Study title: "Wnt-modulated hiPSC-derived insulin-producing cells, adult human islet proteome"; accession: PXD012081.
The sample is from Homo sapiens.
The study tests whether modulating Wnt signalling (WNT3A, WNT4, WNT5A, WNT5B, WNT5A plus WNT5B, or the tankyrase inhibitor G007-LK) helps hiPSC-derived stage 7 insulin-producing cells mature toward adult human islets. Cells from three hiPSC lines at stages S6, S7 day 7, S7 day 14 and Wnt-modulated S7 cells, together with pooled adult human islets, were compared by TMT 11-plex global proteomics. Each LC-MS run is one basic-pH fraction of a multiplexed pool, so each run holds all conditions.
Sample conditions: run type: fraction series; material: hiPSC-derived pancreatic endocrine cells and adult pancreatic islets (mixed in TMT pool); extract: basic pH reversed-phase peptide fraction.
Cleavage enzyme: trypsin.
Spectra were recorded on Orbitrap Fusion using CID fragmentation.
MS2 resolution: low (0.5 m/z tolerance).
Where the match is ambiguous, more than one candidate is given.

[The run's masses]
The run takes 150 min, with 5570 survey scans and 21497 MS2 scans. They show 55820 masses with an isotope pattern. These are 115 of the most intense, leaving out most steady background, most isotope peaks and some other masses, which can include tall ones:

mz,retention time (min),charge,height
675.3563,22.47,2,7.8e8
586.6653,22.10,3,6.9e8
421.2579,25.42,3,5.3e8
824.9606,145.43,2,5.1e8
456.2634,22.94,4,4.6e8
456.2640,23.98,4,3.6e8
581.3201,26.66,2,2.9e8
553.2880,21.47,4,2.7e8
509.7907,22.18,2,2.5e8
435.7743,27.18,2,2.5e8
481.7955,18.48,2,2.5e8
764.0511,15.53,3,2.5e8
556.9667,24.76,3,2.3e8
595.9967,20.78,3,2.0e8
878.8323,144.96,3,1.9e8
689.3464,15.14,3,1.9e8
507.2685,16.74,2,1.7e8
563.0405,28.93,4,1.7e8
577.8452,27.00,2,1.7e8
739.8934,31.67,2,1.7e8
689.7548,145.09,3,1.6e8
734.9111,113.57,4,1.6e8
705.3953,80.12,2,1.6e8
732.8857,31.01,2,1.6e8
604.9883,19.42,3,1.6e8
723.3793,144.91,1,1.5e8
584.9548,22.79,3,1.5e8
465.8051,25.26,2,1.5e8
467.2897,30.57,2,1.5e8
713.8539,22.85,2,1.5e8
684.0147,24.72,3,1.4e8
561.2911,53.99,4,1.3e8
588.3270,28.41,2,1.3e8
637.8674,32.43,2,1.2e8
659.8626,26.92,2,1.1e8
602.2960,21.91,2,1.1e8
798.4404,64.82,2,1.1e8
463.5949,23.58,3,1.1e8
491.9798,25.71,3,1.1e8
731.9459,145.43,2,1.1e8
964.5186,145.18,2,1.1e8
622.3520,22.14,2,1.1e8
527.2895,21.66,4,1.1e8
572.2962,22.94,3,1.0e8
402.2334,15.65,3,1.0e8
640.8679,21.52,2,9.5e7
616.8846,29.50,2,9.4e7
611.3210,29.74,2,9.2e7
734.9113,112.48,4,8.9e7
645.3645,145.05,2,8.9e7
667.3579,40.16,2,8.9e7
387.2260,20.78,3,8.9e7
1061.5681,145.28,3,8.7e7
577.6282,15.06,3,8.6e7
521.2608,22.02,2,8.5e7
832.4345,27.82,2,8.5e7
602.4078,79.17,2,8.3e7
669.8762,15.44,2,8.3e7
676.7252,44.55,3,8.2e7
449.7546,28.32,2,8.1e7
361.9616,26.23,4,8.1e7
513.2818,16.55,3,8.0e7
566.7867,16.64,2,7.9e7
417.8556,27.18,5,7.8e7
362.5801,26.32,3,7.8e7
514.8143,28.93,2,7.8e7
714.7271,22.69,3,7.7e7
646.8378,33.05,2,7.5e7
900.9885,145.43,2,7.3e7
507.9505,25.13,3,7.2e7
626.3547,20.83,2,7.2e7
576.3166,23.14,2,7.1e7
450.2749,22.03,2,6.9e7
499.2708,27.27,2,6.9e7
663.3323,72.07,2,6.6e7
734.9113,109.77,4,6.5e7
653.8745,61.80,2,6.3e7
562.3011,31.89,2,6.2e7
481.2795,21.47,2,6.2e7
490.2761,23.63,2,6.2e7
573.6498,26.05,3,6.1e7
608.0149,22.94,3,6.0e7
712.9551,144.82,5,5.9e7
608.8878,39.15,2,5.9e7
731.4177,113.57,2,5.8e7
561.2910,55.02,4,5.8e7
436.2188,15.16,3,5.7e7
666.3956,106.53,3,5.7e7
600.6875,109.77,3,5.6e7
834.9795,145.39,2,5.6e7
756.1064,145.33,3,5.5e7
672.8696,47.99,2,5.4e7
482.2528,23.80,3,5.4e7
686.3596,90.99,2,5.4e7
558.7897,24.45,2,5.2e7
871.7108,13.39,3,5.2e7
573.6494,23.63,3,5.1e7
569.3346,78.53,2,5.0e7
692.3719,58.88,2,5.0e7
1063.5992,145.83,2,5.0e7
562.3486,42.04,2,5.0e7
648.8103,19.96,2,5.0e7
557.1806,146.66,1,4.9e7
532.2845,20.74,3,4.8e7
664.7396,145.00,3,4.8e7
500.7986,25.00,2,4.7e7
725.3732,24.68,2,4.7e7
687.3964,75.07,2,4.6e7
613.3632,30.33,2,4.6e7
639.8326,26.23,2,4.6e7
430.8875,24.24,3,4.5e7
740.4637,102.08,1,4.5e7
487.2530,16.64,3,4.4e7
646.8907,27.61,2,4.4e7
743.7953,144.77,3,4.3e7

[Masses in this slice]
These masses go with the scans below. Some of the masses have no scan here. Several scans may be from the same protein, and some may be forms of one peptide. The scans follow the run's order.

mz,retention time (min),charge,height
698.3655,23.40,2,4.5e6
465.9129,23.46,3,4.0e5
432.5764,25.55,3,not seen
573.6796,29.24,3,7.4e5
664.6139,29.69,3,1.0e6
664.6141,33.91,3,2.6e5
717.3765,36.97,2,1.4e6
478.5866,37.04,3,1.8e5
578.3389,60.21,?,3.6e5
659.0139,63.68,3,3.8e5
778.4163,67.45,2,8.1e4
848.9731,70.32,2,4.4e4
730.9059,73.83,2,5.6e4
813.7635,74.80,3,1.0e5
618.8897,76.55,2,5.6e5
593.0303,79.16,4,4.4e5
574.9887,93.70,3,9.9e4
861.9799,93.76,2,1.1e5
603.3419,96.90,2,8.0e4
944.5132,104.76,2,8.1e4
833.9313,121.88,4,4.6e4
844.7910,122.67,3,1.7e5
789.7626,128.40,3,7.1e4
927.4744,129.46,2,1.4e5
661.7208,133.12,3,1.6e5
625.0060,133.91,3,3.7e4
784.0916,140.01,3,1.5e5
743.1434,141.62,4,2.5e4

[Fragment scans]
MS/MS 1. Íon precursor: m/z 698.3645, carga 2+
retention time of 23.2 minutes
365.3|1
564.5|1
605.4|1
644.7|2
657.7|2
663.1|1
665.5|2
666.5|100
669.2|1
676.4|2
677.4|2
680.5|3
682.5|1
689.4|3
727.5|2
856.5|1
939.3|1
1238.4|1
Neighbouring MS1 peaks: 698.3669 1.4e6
Labelled peaks:
689.4 p-H2O++
727.5 y4
Assignment: [+229.1629]-YM[+15.9949]EYSTK[+229.1629] (90%)

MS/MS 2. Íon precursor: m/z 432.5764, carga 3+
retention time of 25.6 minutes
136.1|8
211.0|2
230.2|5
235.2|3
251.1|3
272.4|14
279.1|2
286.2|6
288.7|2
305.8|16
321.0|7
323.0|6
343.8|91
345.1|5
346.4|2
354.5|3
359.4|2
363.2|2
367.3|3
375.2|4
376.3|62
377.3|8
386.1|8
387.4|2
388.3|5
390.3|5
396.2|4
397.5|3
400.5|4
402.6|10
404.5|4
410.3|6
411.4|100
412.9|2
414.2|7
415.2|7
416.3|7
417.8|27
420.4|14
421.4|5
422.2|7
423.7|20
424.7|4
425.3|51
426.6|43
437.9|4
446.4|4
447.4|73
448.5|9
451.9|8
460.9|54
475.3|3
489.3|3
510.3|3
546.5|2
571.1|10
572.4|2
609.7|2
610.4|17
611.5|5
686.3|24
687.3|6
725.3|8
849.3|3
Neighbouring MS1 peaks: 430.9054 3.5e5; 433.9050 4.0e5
Labelled peaks:
136.1 imm Y
305.8 y3++
343.8 b4++
363.2 y4++
367.3 b1
376.3 y1
377.3 y1 isotope
425.3 b5++
447.4 y2
448.5 y2 isotope
460.9 b6++
610.4 y3
611.5 y3 isotope
686.3 b4
687.3 b4 isotope
725.3 y4
Assignment: [+229.1629]-HGFDYAK[+229.1629] (99%)

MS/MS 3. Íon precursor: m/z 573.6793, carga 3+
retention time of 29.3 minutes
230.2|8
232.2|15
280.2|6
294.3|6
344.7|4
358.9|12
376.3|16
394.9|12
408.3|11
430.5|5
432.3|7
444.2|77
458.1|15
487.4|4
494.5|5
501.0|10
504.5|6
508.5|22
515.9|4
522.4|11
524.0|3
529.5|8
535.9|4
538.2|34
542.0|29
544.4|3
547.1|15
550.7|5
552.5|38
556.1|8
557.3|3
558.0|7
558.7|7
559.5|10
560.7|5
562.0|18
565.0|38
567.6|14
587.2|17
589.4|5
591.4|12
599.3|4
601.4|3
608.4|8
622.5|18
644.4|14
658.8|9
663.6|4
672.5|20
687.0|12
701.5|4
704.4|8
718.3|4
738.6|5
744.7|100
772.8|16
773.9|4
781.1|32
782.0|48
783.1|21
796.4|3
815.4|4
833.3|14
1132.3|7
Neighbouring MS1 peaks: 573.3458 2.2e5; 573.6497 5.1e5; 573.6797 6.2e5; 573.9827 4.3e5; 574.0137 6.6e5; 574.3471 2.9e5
Labelled peaks:
294.3 b1++
376.3 y1
408.3 y5-H2O++
444.2 b4++
508.5 b5++
565.0 b6++
567.6 p-H2O+++
587.2 b1
591.4 y3
608.4 b7++
672.5 b8++
704.4 y4
815.4 y5-H2O
833.3 y5
1132.3 y8
Assignment: [+229.1629]-K[+229.1629]PSDELSQK[+229.1629] (99%)

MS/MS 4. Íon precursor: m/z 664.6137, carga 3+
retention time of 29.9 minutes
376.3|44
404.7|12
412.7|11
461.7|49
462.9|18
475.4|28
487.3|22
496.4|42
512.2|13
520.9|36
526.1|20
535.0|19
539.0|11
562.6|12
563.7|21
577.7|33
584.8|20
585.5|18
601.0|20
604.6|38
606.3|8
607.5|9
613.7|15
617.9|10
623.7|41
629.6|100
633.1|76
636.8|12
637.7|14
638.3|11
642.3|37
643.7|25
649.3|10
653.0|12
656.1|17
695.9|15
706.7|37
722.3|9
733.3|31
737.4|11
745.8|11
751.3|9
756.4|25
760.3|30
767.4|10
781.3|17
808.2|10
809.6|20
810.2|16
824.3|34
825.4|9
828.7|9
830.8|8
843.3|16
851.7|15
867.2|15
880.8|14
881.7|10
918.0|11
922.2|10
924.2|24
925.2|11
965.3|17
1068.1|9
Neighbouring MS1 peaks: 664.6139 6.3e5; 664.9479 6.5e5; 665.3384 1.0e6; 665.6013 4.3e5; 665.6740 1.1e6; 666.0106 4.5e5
Labelled peaks:
535.0 b8++
584.8 y11++
606.3 y5
638.3 b4
767.4 b5
810.2 y7
824.3 b6
825.4 b6 isotope
867.2 y8
880.8 b15++
924.2 y9
925.2 y9 isotope
Assignment: [+229.1629]-MGGM[+31.9898]EGPFGGGM[+15.9949]ENMGR (25%); or [+229.1629]-M[+31.9898]GGMEGPFGGGM[+15.9949]ENMGR (10%)
The peaks do not settle the modification site.

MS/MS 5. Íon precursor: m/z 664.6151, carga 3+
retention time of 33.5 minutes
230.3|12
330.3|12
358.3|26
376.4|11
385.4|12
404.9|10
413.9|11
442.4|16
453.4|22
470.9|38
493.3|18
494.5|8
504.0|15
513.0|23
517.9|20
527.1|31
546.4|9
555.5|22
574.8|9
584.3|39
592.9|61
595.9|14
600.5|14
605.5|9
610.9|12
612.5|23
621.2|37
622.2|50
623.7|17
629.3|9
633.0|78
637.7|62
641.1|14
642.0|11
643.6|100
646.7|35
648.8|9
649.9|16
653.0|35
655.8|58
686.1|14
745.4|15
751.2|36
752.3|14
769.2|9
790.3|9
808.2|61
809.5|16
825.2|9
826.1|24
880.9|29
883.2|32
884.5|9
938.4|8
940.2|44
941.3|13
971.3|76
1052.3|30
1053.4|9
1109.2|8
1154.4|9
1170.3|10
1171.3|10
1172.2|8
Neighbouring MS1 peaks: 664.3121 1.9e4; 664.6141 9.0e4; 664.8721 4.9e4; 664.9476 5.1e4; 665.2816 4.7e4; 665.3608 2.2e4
Labelled peaks:
470.9 y9++
527.1 b8++
574.8 b10-H2O++
592.9 y11++
621.2 y12++
622.2 b4
751.2 b5 or y14++
769.2 y6
790.3 b6-H2O
808.2 b6 or y16++
826.1 y7
880.9 b15++
883.2 y8
940.2 y9
941.3 y9 isotope
1052.3 b8
1053.4 b8 isotope
Assignment: [+229.1629]-M[+15.9949]GGMEGPFGGGM[+31.9898]ENMGR (20%); or [+229.1629]-M[+15.9949]GGMEGPFGGGMENM[+31.9898]GR (10%); or [+229.1629]-MGGM[+15.9949]EGPFGGGM[+31.9898]ENMGR (10%)
The peaks do not settle the modification site.

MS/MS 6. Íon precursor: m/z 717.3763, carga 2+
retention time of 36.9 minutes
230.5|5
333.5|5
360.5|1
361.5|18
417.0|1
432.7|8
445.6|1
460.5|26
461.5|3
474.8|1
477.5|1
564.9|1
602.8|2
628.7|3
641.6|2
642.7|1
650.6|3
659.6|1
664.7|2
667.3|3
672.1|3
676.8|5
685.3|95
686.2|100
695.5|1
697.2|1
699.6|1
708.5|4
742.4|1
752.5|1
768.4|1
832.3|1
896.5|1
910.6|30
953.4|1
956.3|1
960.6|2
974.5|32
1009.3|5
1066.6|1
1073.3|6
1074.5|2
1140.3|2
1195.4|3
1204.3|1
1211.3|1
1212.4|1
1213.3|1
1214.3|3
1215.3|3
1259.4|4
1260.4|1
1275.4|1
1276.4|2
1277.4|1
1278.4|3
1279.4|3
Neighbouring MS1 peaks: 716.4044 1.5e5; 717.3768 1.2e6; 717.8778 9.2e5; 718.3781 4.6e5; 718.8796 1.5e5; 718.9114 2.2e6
Labelled peaks:
333.5 a1
361.5 b1
432.7 a2
460.5 b2
461.5 b2 isotope
667.3 b5-H2O
685.3 b5
708.5 p-H2O++
960.6 b8
974.5 y10
Assignment: [+229.1629]-MVPAGM[+15.9949]GAGLER (99%)

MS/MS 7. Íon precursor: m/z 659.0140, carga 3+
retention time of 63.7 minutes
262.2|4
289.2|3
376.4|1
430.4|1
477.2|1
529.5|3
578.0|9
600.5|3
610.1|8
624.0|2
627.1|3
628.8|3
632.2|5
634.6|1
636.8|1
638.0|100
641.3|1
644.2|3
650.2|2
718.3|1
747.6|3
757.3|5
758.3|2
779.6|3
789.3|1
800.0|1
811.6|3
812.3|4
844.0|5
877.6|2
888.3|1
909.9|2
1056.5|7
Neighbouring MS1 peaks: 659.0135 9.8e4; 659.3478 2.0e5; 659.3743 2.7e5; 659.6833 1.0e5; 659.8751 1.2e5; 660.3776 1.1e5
Labelled peaks:
289.2 y2
610.1 b9++
644.2 y5
757.3 y6
758.3 y6 isotope
779.6 b12++
844.0 b13++
Assignment: [+229.1629]-M[+15.9949]AFRPGVVDLPEENR (90%)

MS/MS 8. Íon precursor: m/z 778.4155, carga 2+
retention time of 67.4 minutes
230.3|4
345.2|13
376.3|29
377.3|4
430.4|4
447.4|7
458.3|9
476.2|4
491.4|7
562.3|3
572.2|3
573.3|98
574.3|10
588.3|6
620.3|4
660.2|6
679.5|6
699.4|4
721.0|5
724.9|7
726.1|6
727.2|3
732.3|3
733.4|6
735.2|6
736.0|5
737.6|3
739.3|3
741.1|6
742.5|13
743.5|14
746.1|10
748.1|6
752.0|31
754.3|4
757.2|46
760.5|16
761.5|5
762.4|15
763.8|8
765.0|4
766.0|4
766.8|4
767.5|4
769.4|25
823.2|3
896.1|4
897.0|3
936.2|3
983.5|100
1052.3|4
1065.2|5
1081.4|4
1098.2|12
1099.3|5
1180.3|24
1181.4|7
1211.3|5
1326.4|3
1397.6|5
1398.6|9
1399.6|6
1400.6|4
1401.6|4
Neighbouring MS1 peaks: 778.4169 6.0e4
Labelled peaks:
345.2 b1
376.3 y1
377.3 y1 isotope
430.4 a2
458.3 b2
491.4 y2
573.3 b3
574.3 b3 isotope
620.3 y3
660.2 b4
733.4 y4
769.4 p-H2O++
983.5 y6
Assignment: [+229.1629]-DLN[+0.9840]SYLEDK[+229.1629] (99%)

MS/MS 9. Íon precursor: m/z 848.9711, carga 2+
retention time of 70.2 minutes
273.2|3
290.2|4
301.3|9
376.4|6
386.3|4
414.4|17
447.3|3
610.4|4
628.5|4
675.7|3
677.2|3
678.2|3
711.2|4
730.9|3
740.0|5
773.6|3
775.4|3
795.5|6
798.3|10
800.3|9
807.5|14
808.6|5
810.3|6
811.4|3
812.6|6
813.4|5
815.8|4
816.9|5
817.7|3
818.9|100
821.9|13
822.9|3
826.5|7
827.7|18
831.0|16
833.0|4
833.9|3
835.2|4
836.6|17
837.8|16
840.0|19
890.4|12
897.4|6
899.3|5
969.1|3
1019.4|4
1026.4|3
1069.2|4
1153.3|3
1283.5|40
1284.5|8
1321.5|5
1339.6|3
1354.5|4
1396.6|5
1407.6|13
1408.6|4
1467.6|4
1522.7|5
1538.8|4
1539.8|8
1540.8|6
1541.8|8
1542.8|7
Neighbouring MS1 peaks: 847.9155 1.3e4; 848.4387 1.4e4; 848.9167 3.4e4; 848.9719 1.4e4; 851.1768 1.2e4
Labelled peaks:
273.2 a1
301.3 b1
376.4 y1
386.3 a2
414.4 b2
447.3 y2
610.4 y3
711.2 y4
798.3 y5
800.3 b5
840.0 p-H2O++
897.4 y6
899.3 b6
1026.4 y7
1283.5 y9
1284.5 y9 isotope
1321.5 b10
1396.6 y10
Assignment: [+229.1629]-ALPC[+57.0215]EVSTYAK[+229.1629] (99%)

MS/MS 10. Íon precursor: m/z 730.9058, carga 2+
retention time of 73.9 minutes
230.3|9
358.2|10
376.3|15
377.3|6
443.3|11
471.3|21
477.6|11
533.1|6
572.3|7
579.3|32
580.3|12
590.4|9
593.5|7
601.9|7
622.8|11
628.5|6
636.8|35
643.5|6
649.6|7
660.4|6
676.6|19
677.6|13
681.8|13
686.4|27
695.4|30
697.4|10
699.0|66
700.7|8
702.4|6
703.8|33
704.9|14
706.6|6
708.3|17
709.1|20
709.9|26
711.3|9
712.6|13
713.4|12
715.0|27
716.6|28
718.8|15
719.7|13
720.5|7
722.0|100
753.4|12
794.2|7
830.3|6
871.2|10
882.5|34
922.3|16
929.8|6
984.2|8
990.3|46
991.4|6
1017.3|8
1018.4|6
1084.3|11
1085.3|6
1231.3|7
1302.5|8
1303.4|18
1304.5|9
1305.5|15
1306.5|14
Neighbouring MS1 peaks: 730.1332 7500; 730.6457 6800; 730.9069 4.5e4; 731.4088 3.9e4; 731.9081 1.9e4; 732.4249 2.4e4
Labelled peaks:
358.2 y1-H2O
376.3 y1
572.3 y3-H2O
579.3 b3
580.3 b3 isotope
590.4 y3
708.3 b4
722.0 p-H2O++
753.4 y4
871.2 b5
882.5 y5
1084.3 y7
1085.3 y7 isotope
Assignment: [+229.1629]-FSDEYLTK[+229.1629] (99%)

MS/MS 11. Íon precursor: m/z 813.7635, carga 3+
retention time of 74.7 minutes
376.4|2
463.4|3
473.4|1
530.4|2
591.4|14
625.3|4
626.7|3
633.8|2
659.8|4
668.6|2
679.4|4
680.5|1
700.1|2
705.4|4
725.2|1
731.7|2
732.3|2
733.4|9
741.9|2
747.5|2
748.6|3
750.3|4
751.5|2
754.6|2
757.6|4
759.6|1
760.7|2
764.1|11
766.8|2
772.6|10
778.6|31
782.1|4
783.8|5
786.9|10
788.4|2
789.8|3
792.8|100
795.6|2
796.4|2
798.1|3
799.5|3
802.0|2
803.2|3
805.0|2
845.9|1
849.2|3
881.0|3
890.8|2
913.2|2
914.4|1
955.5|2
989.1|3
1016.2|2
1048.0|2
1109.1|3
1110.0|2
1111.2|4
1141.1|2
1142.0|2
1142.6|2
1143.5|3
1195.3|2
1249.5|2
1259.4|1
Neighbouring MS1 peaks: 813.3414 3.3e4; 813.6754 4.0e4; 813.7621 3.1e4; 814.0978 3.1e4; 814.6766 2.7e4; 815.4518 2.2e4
Labelled peaks:
463.4 y2
679.4 y4
680.5 y4 isotope
733.4 y5-NH3
750.3 y5
751.5 y5 isotope
764.1 b9++
881.0 b11++
989.1 b13++
1048.0 y14++
Assignment: [+229.1629]-DSLYK[+229.1629]DAM[+15.9949]QYASESK[+229.1629] (90%)

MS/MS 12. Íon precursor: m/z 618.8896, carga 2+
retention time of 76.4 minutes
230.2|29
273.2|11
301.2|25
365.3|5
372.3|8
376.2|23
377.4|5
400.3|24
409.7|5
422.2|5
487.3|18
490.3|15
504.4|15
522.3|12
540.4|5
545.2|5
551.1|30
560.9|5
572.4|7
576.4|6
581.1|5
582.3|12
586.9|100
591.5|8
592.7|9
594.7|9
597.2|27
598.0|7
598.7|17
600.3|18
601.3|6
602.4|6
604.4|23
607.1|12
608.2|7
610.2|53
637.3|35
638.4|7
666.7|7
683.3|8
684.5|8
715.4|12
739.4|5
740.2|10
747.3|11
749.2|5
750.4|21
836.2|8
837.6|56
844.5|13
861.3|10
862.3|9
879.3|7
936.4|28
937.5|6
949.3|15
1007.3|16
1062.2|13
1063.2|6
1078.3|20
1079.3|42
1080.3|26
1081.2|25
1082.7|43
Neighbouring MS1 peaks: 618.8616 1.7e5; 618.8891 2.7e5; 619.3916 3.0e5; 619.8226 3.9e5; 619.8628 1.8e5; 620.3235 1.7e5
Labelled peaks:
273.2 a1
301.2 b1
372.3 a2
376.2 y1
377.4 y1 isotope
400.3 b2
487.3 b3
490.3 y2
572.4 a4
582.3 b4-H2O
600.3 b4
601.3 b4 isotope
610.2 p-H2O++
637.3 y3
638.4 y3 isotope
750.4 y4
837.6 y5
844.5 b6-NH3
Assignment: [+229.1629]-AVSIFNK[+229.1629] (99%)

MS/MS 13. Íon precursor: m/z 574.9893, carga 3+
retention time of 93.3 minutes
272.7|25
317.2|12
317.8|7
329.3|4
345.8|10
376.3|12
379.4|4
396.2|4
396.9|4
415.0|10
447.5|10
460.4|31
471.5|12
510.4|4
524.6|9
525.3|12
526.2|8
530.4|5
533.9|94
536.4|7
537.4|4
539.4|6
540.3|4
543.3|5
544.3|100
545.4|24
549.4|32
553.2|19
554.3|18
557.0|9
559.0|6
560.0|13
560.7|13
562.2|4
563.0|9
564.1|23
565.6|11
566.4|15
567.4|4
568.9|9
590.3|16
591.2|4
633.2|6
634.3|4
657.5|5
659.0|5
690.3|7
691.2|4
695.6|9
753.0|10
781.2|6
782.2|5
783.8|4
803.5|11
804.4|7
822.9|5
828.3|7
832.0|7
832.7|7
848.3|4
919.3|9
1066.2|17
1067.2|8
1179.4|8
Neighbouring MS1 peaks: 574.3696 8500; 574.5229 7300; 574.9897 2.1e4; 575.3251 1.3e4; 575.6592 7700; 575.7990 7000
Labelled peaks:
272.7 y3++
329.3 y4++
376.3 y1
447.5 y2
460.4 b6++
533.9 b7++
544.3 y3
545.4 y3 isotope
590.3 b8++
657.5 y4
848.3 b5
919.3 b6
Assignment: [+229.1629]-QVEDFAM[+15.9949]IPAK[+229.1629] (99%)

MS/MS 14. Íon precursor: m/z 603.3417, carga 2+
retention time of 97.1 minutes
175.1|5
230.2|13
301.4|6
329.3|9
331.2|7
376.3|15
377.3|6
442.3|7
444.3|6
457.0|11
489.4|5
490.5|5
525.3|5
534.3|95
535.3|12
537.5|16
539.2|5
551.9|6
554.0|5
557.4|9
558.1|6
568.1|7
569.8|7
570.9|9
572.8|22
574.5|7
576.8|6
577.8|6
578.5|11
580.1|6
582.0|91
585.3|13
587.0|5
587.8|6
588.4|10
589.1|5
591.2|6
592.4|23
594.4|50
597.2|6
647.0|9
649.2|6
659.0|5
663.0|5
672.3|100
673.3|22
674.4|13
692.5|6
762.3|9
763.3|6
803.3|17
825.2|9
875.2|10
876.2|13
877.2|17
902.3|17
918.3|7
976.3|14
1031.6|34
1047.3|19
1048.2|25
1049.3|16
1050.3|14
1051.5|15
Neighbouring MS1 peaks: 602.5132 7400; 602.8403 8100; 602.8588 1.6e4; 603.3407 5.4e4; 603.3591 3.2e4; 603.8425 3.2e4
Labelled peaks:
175.1 y1
331.2 b1
444.3 b2
534.3 y4
535.3 y4 isotope
539.2 b3-H2O
557.4 b3
594.4 p-H2O++
649.2 y5
672.3 b4
673.3 b4 isotope
762.3 y6
803.3 b5
875.2 y7
902.3 b6
1031.6 b7
Assignment: [+229.1629]-TILDMVER (99%)

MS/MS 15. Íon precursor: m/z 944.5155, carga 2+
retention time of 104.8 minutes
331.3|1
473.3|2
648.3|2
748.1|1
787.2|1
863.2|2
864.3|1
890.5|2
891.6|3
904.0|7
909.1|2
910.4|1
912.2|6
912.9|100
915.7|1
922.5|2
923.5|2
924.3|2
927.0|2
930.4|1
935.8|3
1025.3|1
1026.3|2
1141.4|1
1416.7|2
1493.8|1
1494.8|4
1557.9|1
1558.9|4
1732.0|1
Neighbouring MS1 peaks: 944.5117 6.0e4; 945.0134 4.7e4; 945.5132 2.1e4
Labelled peaks:
331.3 b1
935.8 p-H2O++
Assignment: [+229.1629]-TPTQEQLLAAAM[+15.9949]AAAR (60%)

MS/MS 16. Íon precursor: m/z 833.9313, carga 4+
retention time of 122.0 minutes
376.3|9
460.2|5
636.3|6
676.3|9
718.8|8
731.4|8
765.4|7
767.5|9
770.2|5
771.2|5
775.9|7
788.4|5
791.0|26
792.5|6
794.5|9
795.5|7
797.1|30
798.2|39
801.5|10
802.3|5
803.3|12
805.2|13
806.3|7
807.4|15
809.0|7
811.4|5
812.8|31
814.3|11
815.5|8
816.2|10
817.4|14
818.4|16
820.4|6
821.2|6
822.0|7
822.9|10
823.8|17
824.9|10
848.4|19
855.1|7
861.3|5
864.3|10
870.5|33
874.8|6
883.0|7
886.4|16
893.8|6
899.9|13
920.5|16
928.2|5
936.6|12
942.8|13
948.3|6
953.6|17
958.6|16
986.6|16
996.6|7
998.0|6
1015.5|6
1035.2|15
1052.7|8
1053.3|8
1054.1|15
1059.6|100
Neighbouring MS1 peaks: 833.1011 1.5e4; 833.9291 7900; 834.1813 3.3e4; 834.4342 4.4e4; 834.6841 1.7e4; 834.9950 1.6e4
Labelled peaks:
376.3 y1
460.2 b2
636.3 y3
676.3 b4
731.4 b9++
765.4 y4
812.8 b10++
848.4 y15+++
855.1 y10++
864.3 y5
870.5 b11++
920.5 b6
936.6 y11++
986.6 b19+++
1015.5 b7-H2O
Assignment: [+229.1629]-DDTDDEIAK[+229.1629]YDGK[+229.1629]WEVEEMK[+229.1629] (99%)

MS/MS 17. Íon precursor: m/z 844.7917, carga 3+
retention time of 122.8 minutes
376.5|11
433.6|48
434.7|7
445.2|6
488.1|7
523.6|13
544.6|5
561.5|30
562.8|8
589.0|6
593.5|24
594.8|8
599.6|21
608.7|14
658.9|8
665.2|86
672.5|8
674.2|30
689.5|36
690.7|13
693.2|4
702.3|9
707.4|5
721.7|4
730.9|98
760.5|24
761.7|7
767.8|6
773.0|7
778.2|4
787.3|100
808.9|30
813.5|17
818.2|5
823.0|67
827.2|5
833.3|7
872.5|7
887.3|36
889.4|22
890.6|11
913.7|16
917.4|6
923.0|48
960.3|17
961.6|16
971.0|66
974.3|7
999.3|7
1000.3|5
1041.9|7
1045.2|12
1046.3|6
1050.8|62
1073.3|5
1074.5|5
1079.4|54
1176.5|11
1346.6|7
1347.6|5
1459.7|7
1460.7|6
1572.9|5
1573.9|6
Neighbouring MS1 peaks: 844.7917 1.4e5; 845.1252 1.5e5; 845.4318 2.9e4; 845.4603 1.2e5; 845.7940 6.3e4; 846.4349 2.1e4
Labelled peaks:
376.5 y1
433.6 y2
434.7 y2 isotope
523.6 b8++
561.5 y3
608.7 b10-H2O++
665.2 b11-H2O++
672.5 y4-NH3
674.2 b11++
689.5 y4
690.7 y4 isotope
721.7 b12-H2O++
760.5 y5
778.2 b13-H2O++
787.3 b13++
813.5 b14-H2O++
872.5 y6-NH3
887.3 b15++
889.4 y6
913.7 b16-H2O++
960.3 y7
1050.8 b18++
1079.4 b19++
1346.6 b11
1347.6 b11 isotope
1459.7 b12
1460.7 b12 isotope
1572.9 b13
1573.9 b13 isotope
Assignment: [+229.1629]-EGTQEEAASTLLLAEAQQGK[+229.1629] (99%)

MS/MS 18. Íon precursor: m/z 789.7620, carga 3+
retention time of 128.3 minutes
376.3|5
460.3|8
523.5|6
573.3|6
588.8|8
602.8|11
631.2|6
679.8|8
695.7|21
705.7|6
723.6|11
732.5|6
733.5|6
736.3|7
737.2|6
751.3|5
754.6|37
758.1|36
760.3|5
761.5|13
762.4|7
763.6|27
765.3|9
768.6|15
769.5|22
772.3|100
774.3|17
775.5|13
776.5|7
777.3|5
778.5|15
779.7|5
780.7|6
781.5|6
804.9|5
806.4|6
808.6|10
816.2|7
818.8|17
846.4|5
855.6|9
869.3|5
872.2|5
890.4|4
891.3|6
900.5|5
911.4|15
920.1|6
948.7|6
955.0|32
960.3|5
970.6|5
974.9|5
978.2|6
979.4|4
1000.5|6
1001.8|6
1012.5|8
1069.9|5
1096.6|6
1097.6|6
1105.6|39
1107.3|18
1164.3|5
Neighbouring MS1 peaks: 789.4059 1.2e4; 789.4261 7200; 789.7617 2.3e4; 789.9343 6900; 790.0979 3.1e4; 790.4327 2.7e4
Labelled peaks:
460.3 b2
602.8 b6++
695.7 b8++
732.5 y6
761.5 y11++
818.8 b10++
846.4 b5
911.4 y13++
Assignment: [+229.1629]-DDSWLK[+229.1629]GEFVTTVQQR (99%)

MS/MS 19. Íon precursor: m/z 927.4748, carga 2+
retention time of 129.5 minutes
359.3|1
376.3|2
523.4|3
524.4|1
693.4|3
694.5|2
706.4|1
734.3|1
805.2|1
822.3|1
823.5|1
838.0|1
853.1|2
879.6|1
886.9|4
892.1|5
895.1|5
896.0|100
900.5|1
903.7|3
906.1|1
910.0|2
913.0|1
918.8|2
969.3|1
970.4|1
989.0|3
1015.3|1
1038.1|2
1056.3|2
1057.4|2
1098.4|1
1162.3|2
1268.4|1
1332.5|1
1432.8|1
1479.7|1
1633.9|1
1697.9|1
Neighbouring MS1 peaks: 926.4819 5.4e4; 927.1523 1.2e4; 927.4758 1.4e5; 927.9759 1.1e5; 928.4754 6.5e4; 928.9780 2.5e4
Labelled peaks:
523.4 y2
524.4 y2 isotope
693.4 y4
Assignment: [+229.1629]-EYM[+15.9949]ESFEGIFK[+229.1629] (90%)

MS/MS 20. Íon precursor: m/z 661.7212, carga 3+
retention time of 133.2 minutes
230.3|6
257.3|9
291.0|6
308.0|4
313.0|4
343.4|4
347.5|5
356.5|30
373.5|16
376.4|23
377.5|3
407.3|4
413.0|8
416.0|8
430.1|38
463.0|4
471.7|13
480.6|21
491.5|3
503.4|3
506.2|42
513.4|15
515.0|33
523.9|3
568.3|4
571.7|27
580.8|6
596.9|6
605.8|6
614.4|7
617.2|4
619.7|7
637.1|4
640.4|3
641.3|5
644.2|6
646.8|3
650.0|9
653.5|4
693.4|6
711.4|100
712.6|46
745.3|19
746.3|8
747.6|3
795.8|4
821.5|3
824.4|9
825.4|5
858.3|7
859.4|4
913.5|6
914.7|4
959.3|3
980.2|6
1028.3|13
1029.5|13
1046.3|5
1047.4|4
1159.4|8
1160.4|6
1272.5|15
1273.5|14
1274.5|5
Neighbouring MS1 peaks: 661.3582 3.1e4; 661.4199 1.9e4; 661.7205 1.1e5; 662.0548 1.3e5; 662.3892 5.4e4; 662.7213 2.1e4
Labelled peaks:
257.3 y2++
343.4 b1
356.5 y4++
376.4 y1
377.5 y1 isotope
413.0 y5++
430.1 b5++
471.7 b6-H2O++ or b6-NH3++
480.6 b6++
503.4 b2
513.4 y2
515.0 b7-H2O++
523.9 b7++
571.7 b8-H2O++ or b8-NH3++
614.4 y3
617.2 b3
619.7 y9++
637.1 b9++
693.4 y4-H2O
711.4 y4
712.6 y4 isotope
745.3 b4
746.3 b4 isotope
824.4 y5
825.4 y5 isotope
858.3 b5
859.4 b5 isotope
1029.5 b7-NH3
1272.5 b9
1273.5 b9 isotope
Assignment: [+229.1629]-LC[+57.0215]NQITSLLPTHK[+229.1629] (99%)

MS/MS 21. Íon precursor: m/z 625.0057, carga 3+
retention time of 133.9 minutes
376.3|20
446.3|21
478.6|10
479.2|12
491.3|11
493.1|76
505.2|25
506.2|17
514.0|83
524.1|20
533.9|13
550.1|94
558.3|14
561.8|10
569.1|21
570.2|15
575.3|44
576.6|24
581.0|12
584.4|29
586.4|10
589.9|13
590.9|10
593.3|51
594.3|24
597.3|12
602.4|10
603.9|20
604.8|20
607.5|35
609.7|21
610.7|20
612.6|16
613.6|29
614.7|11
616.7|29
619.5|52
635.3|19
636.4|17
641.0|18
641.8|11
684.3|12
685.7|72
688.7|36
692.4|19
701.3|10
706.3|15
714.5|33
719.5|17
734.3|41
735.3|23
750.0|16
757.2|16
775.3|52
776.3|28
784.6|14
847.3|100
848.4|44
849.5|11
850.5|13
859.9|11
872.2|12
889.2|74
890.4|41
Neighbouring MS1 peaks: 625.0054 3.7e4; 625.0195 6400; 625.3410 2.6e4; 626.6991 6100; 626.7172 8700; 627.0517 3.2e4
Labelled peaks:
446.3 y4
514.0 y9++
550.1 b7++
575.3 y5
593.3 b8++
635.3 b3
684.3 y12++
714.5 b10++
734.3 b4
735.3 b4 isotope
750.0 b11++
775.3 y7
776.3 y7 isotope
847.3 b5
848.4 b5 isotope
889.2 y8
890.4 y8 isotope
Assignment: [+229.1629]-FEEVLHNSIEASLR (99%)

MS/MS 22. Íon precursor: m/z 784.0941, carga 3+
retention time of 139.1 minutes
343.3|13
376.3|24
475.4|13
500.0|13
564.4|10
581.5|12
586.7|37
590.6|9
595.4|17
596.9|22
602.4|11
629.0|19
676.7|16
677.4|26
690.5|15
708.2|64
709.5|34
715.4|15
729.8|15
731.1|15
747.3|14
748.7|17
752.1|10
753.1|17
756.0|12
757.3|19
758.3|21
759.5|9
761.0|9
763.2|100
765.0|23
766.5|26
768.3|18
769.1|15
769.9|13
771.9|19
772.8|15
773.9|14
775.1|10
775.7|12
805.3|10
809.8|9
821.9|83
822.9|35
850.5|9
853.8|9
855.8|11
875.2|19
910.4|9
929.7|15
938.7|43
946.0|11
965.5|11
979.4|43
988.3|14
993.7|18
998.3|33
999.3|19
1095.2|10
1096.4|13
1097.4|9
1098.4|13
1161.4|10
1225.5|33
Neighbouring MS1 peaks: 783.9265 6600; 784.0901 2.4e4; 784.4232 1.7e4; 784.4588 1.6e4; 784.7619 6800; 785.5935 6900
Labelled peaks:
581.5 y11++
676.7 b10++
708.2 b4
715.4 y7
805.3 b5
821.9 y16++
875.2 b14++
910.4 b15++
998.3 y10
999.3 y10 isotope
1161.4 y11
Assignment: [+229.1629]-DHILPPSSIYPSVLASGPDR (85%)

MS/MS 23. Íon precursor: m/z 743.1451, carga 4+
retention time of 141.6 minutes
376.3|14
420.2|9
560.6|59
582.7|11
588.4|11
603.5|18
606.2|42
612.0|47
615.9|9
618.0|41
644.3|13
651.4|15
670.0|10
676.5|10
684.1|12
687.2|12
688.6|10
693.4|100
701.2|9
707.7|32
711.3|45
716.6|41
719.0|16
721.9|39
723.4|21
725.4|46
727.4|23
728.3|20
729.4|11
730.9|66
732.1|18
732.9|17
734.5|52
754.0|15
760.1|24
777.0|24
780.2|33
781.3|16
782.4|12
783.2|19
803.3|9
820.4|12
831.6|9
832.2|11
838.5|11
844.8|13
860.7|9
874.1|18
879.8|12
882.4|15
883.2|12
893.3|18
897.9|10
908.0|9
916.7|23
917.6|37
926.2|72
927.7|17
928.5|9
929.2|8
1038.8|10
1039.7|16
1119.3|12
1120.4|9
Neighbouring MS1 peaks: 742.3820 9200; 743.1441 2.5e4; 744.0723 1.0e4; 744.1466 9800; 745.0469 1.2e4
Labelled peaks:
420.2 y4
606.2 y5
618.0 b15+++
693.4 y6
711.3 y13++
730.9 b18+++
780.2 y7
781.3 y7 isotope
832.2 b13++ or y23-H2O+++
882.4 b14++
893.3 y8
926.2 b15++
1119.3 y10
1120.4 y10 isotope
Assignment: [+229.1629]-DLTVLDHTRPTALTSPELSSWSASR (95%)

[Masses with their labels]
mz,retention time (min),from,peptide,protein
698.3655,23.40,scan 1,[+229.1629]-YM[+15.9949]EYSTK[+229.1629],DGKA
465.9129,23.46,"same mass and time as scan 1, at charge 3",[+229.1629]-YM[+15.9949]EYSTK[+229.1629],DGKA
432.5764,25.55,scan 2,[+229.1629]-HGFDYAK[+229.1629],SULF1
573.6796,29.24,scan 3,[+229.1629]-K[+229.1629]PSDELSQK[+229.1629],SACS
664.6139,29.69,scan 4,[+229.1629]-MGGM[+31.9898]EGPFGGGM[+15.9949]ENMGR (only a guess),"HNRNPM, if the peptide is right"
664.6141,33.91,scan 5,[+229.1629]-M[+15.9949]GGMEGPFGGGM[+31.9898]ENMGR (only a guess),"HNRNPM, if the peptide is right"
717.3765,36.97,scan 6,[+229.1629]-MVPAGM[+15.9949]GAGLER,HNRNPM
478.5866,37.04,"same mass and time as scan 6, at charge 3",[+229.1629]-MVPAGM[+15.9949]GAGLER,HNRNPM
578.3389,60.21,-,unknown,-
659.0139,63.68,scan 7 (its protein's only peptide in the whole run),[+229.1629]-M[+15.9949]AFRPGVVDLPEENR,RAD21 (rests on one peptide)
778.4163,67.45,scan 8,[+229.1629]-DLN[+0.9840]SYLEDK[+229.1629],EEF1E1
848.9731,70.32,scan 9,[+229.1629]-ALPC[+57.0215]EVSTYAK[+229.1629],DGKA
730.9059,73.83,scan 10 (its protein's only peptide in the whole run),[+229.1629]-FSDEYLTK[+229.1629],MBD4 (rests on one peptide)
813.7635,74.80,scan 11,[+229.1629]-DSLYK[+229.1629]DAM[+15.9949]QYASESK[+229.1629],CLTC
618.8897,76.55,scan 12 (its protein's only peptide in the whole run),[+229.1629]-AVSIFNK[+229.1629],HEATR3 (rests on one peptide)
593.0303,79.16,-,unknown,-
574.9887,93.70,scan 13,[+229.1629]-QVEDFAM[+15.9949]IPAK[+229.1629],POLR3C
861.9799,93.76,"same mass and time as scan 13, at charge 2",[+229.1629]-QVEDFAM[+15.9949]IPAK[+229.1629],POLR3C
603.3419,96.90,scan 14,[+229.1629]-TILDMVER,KDM4B
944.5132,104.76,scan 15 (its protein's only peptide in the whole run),[+229.1629]-TPTQEQLLAAAM[+15.9949]AAAR (uncertain),"AEBP1, if the peptide is right (rests on one peptide)"
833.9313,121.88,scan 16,[+229.1629]-DDTDDEIAK[+229.1629]YDGK[+229.1629]WEVEEMK[+229.1629],CANX
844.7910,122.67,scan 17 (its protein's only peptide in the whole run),[+229.1629]-EGTQEEAASTLLLAEAQQGK[+229.1629],GHDC (rests on one peptide)
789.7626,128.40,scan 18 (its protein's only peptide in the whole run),[+229.1629]-DDSWLK[+229.1629]GEFVTTVQQR,MDH1 (rests on one peptide)
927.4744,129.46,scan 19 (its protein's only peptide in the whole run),[+229.1629]-EYM[+15.9949]ESFEGIFK[+229.1629],CWC22 (rests on one peptide)
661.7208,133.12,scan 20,[+229.1629]-LC[+57.0215]NQITSLLPTHK[+229.1629],SACS
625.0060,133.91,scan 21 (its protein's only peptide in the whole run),[+229.1629]-FEEVLHNSIEASLR,GREB1 (rests on one peptide)
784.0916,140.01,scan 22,[+229.1629]-DHILPPSSIYPSVLASGPDR,DGKA
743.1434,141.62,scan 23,[+229.1629]-DLTVLDHTRPTALTSPELSSWSASR,KDM4B

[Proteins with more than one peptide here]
- Scans 1, 9 and 22: 3 peptides of Diacylglycerol kinase alpha (DGKA, P23743). These scans cover residues 19-25, 250-260 and 326-345 of its 735 residues.
- Scans 3 and 20: 2 peptides of Sacsin (SACS, Q9NZJ4). These scans cover residues 888-900 and 1803-1811 of its 4579 residues.
- Scans 14 and 23: 2 peptides of Lysine-specific demethylase 4B (KDM4B, O94953). These scans cover residues 156-163 and 338-362 of its 1096 residues.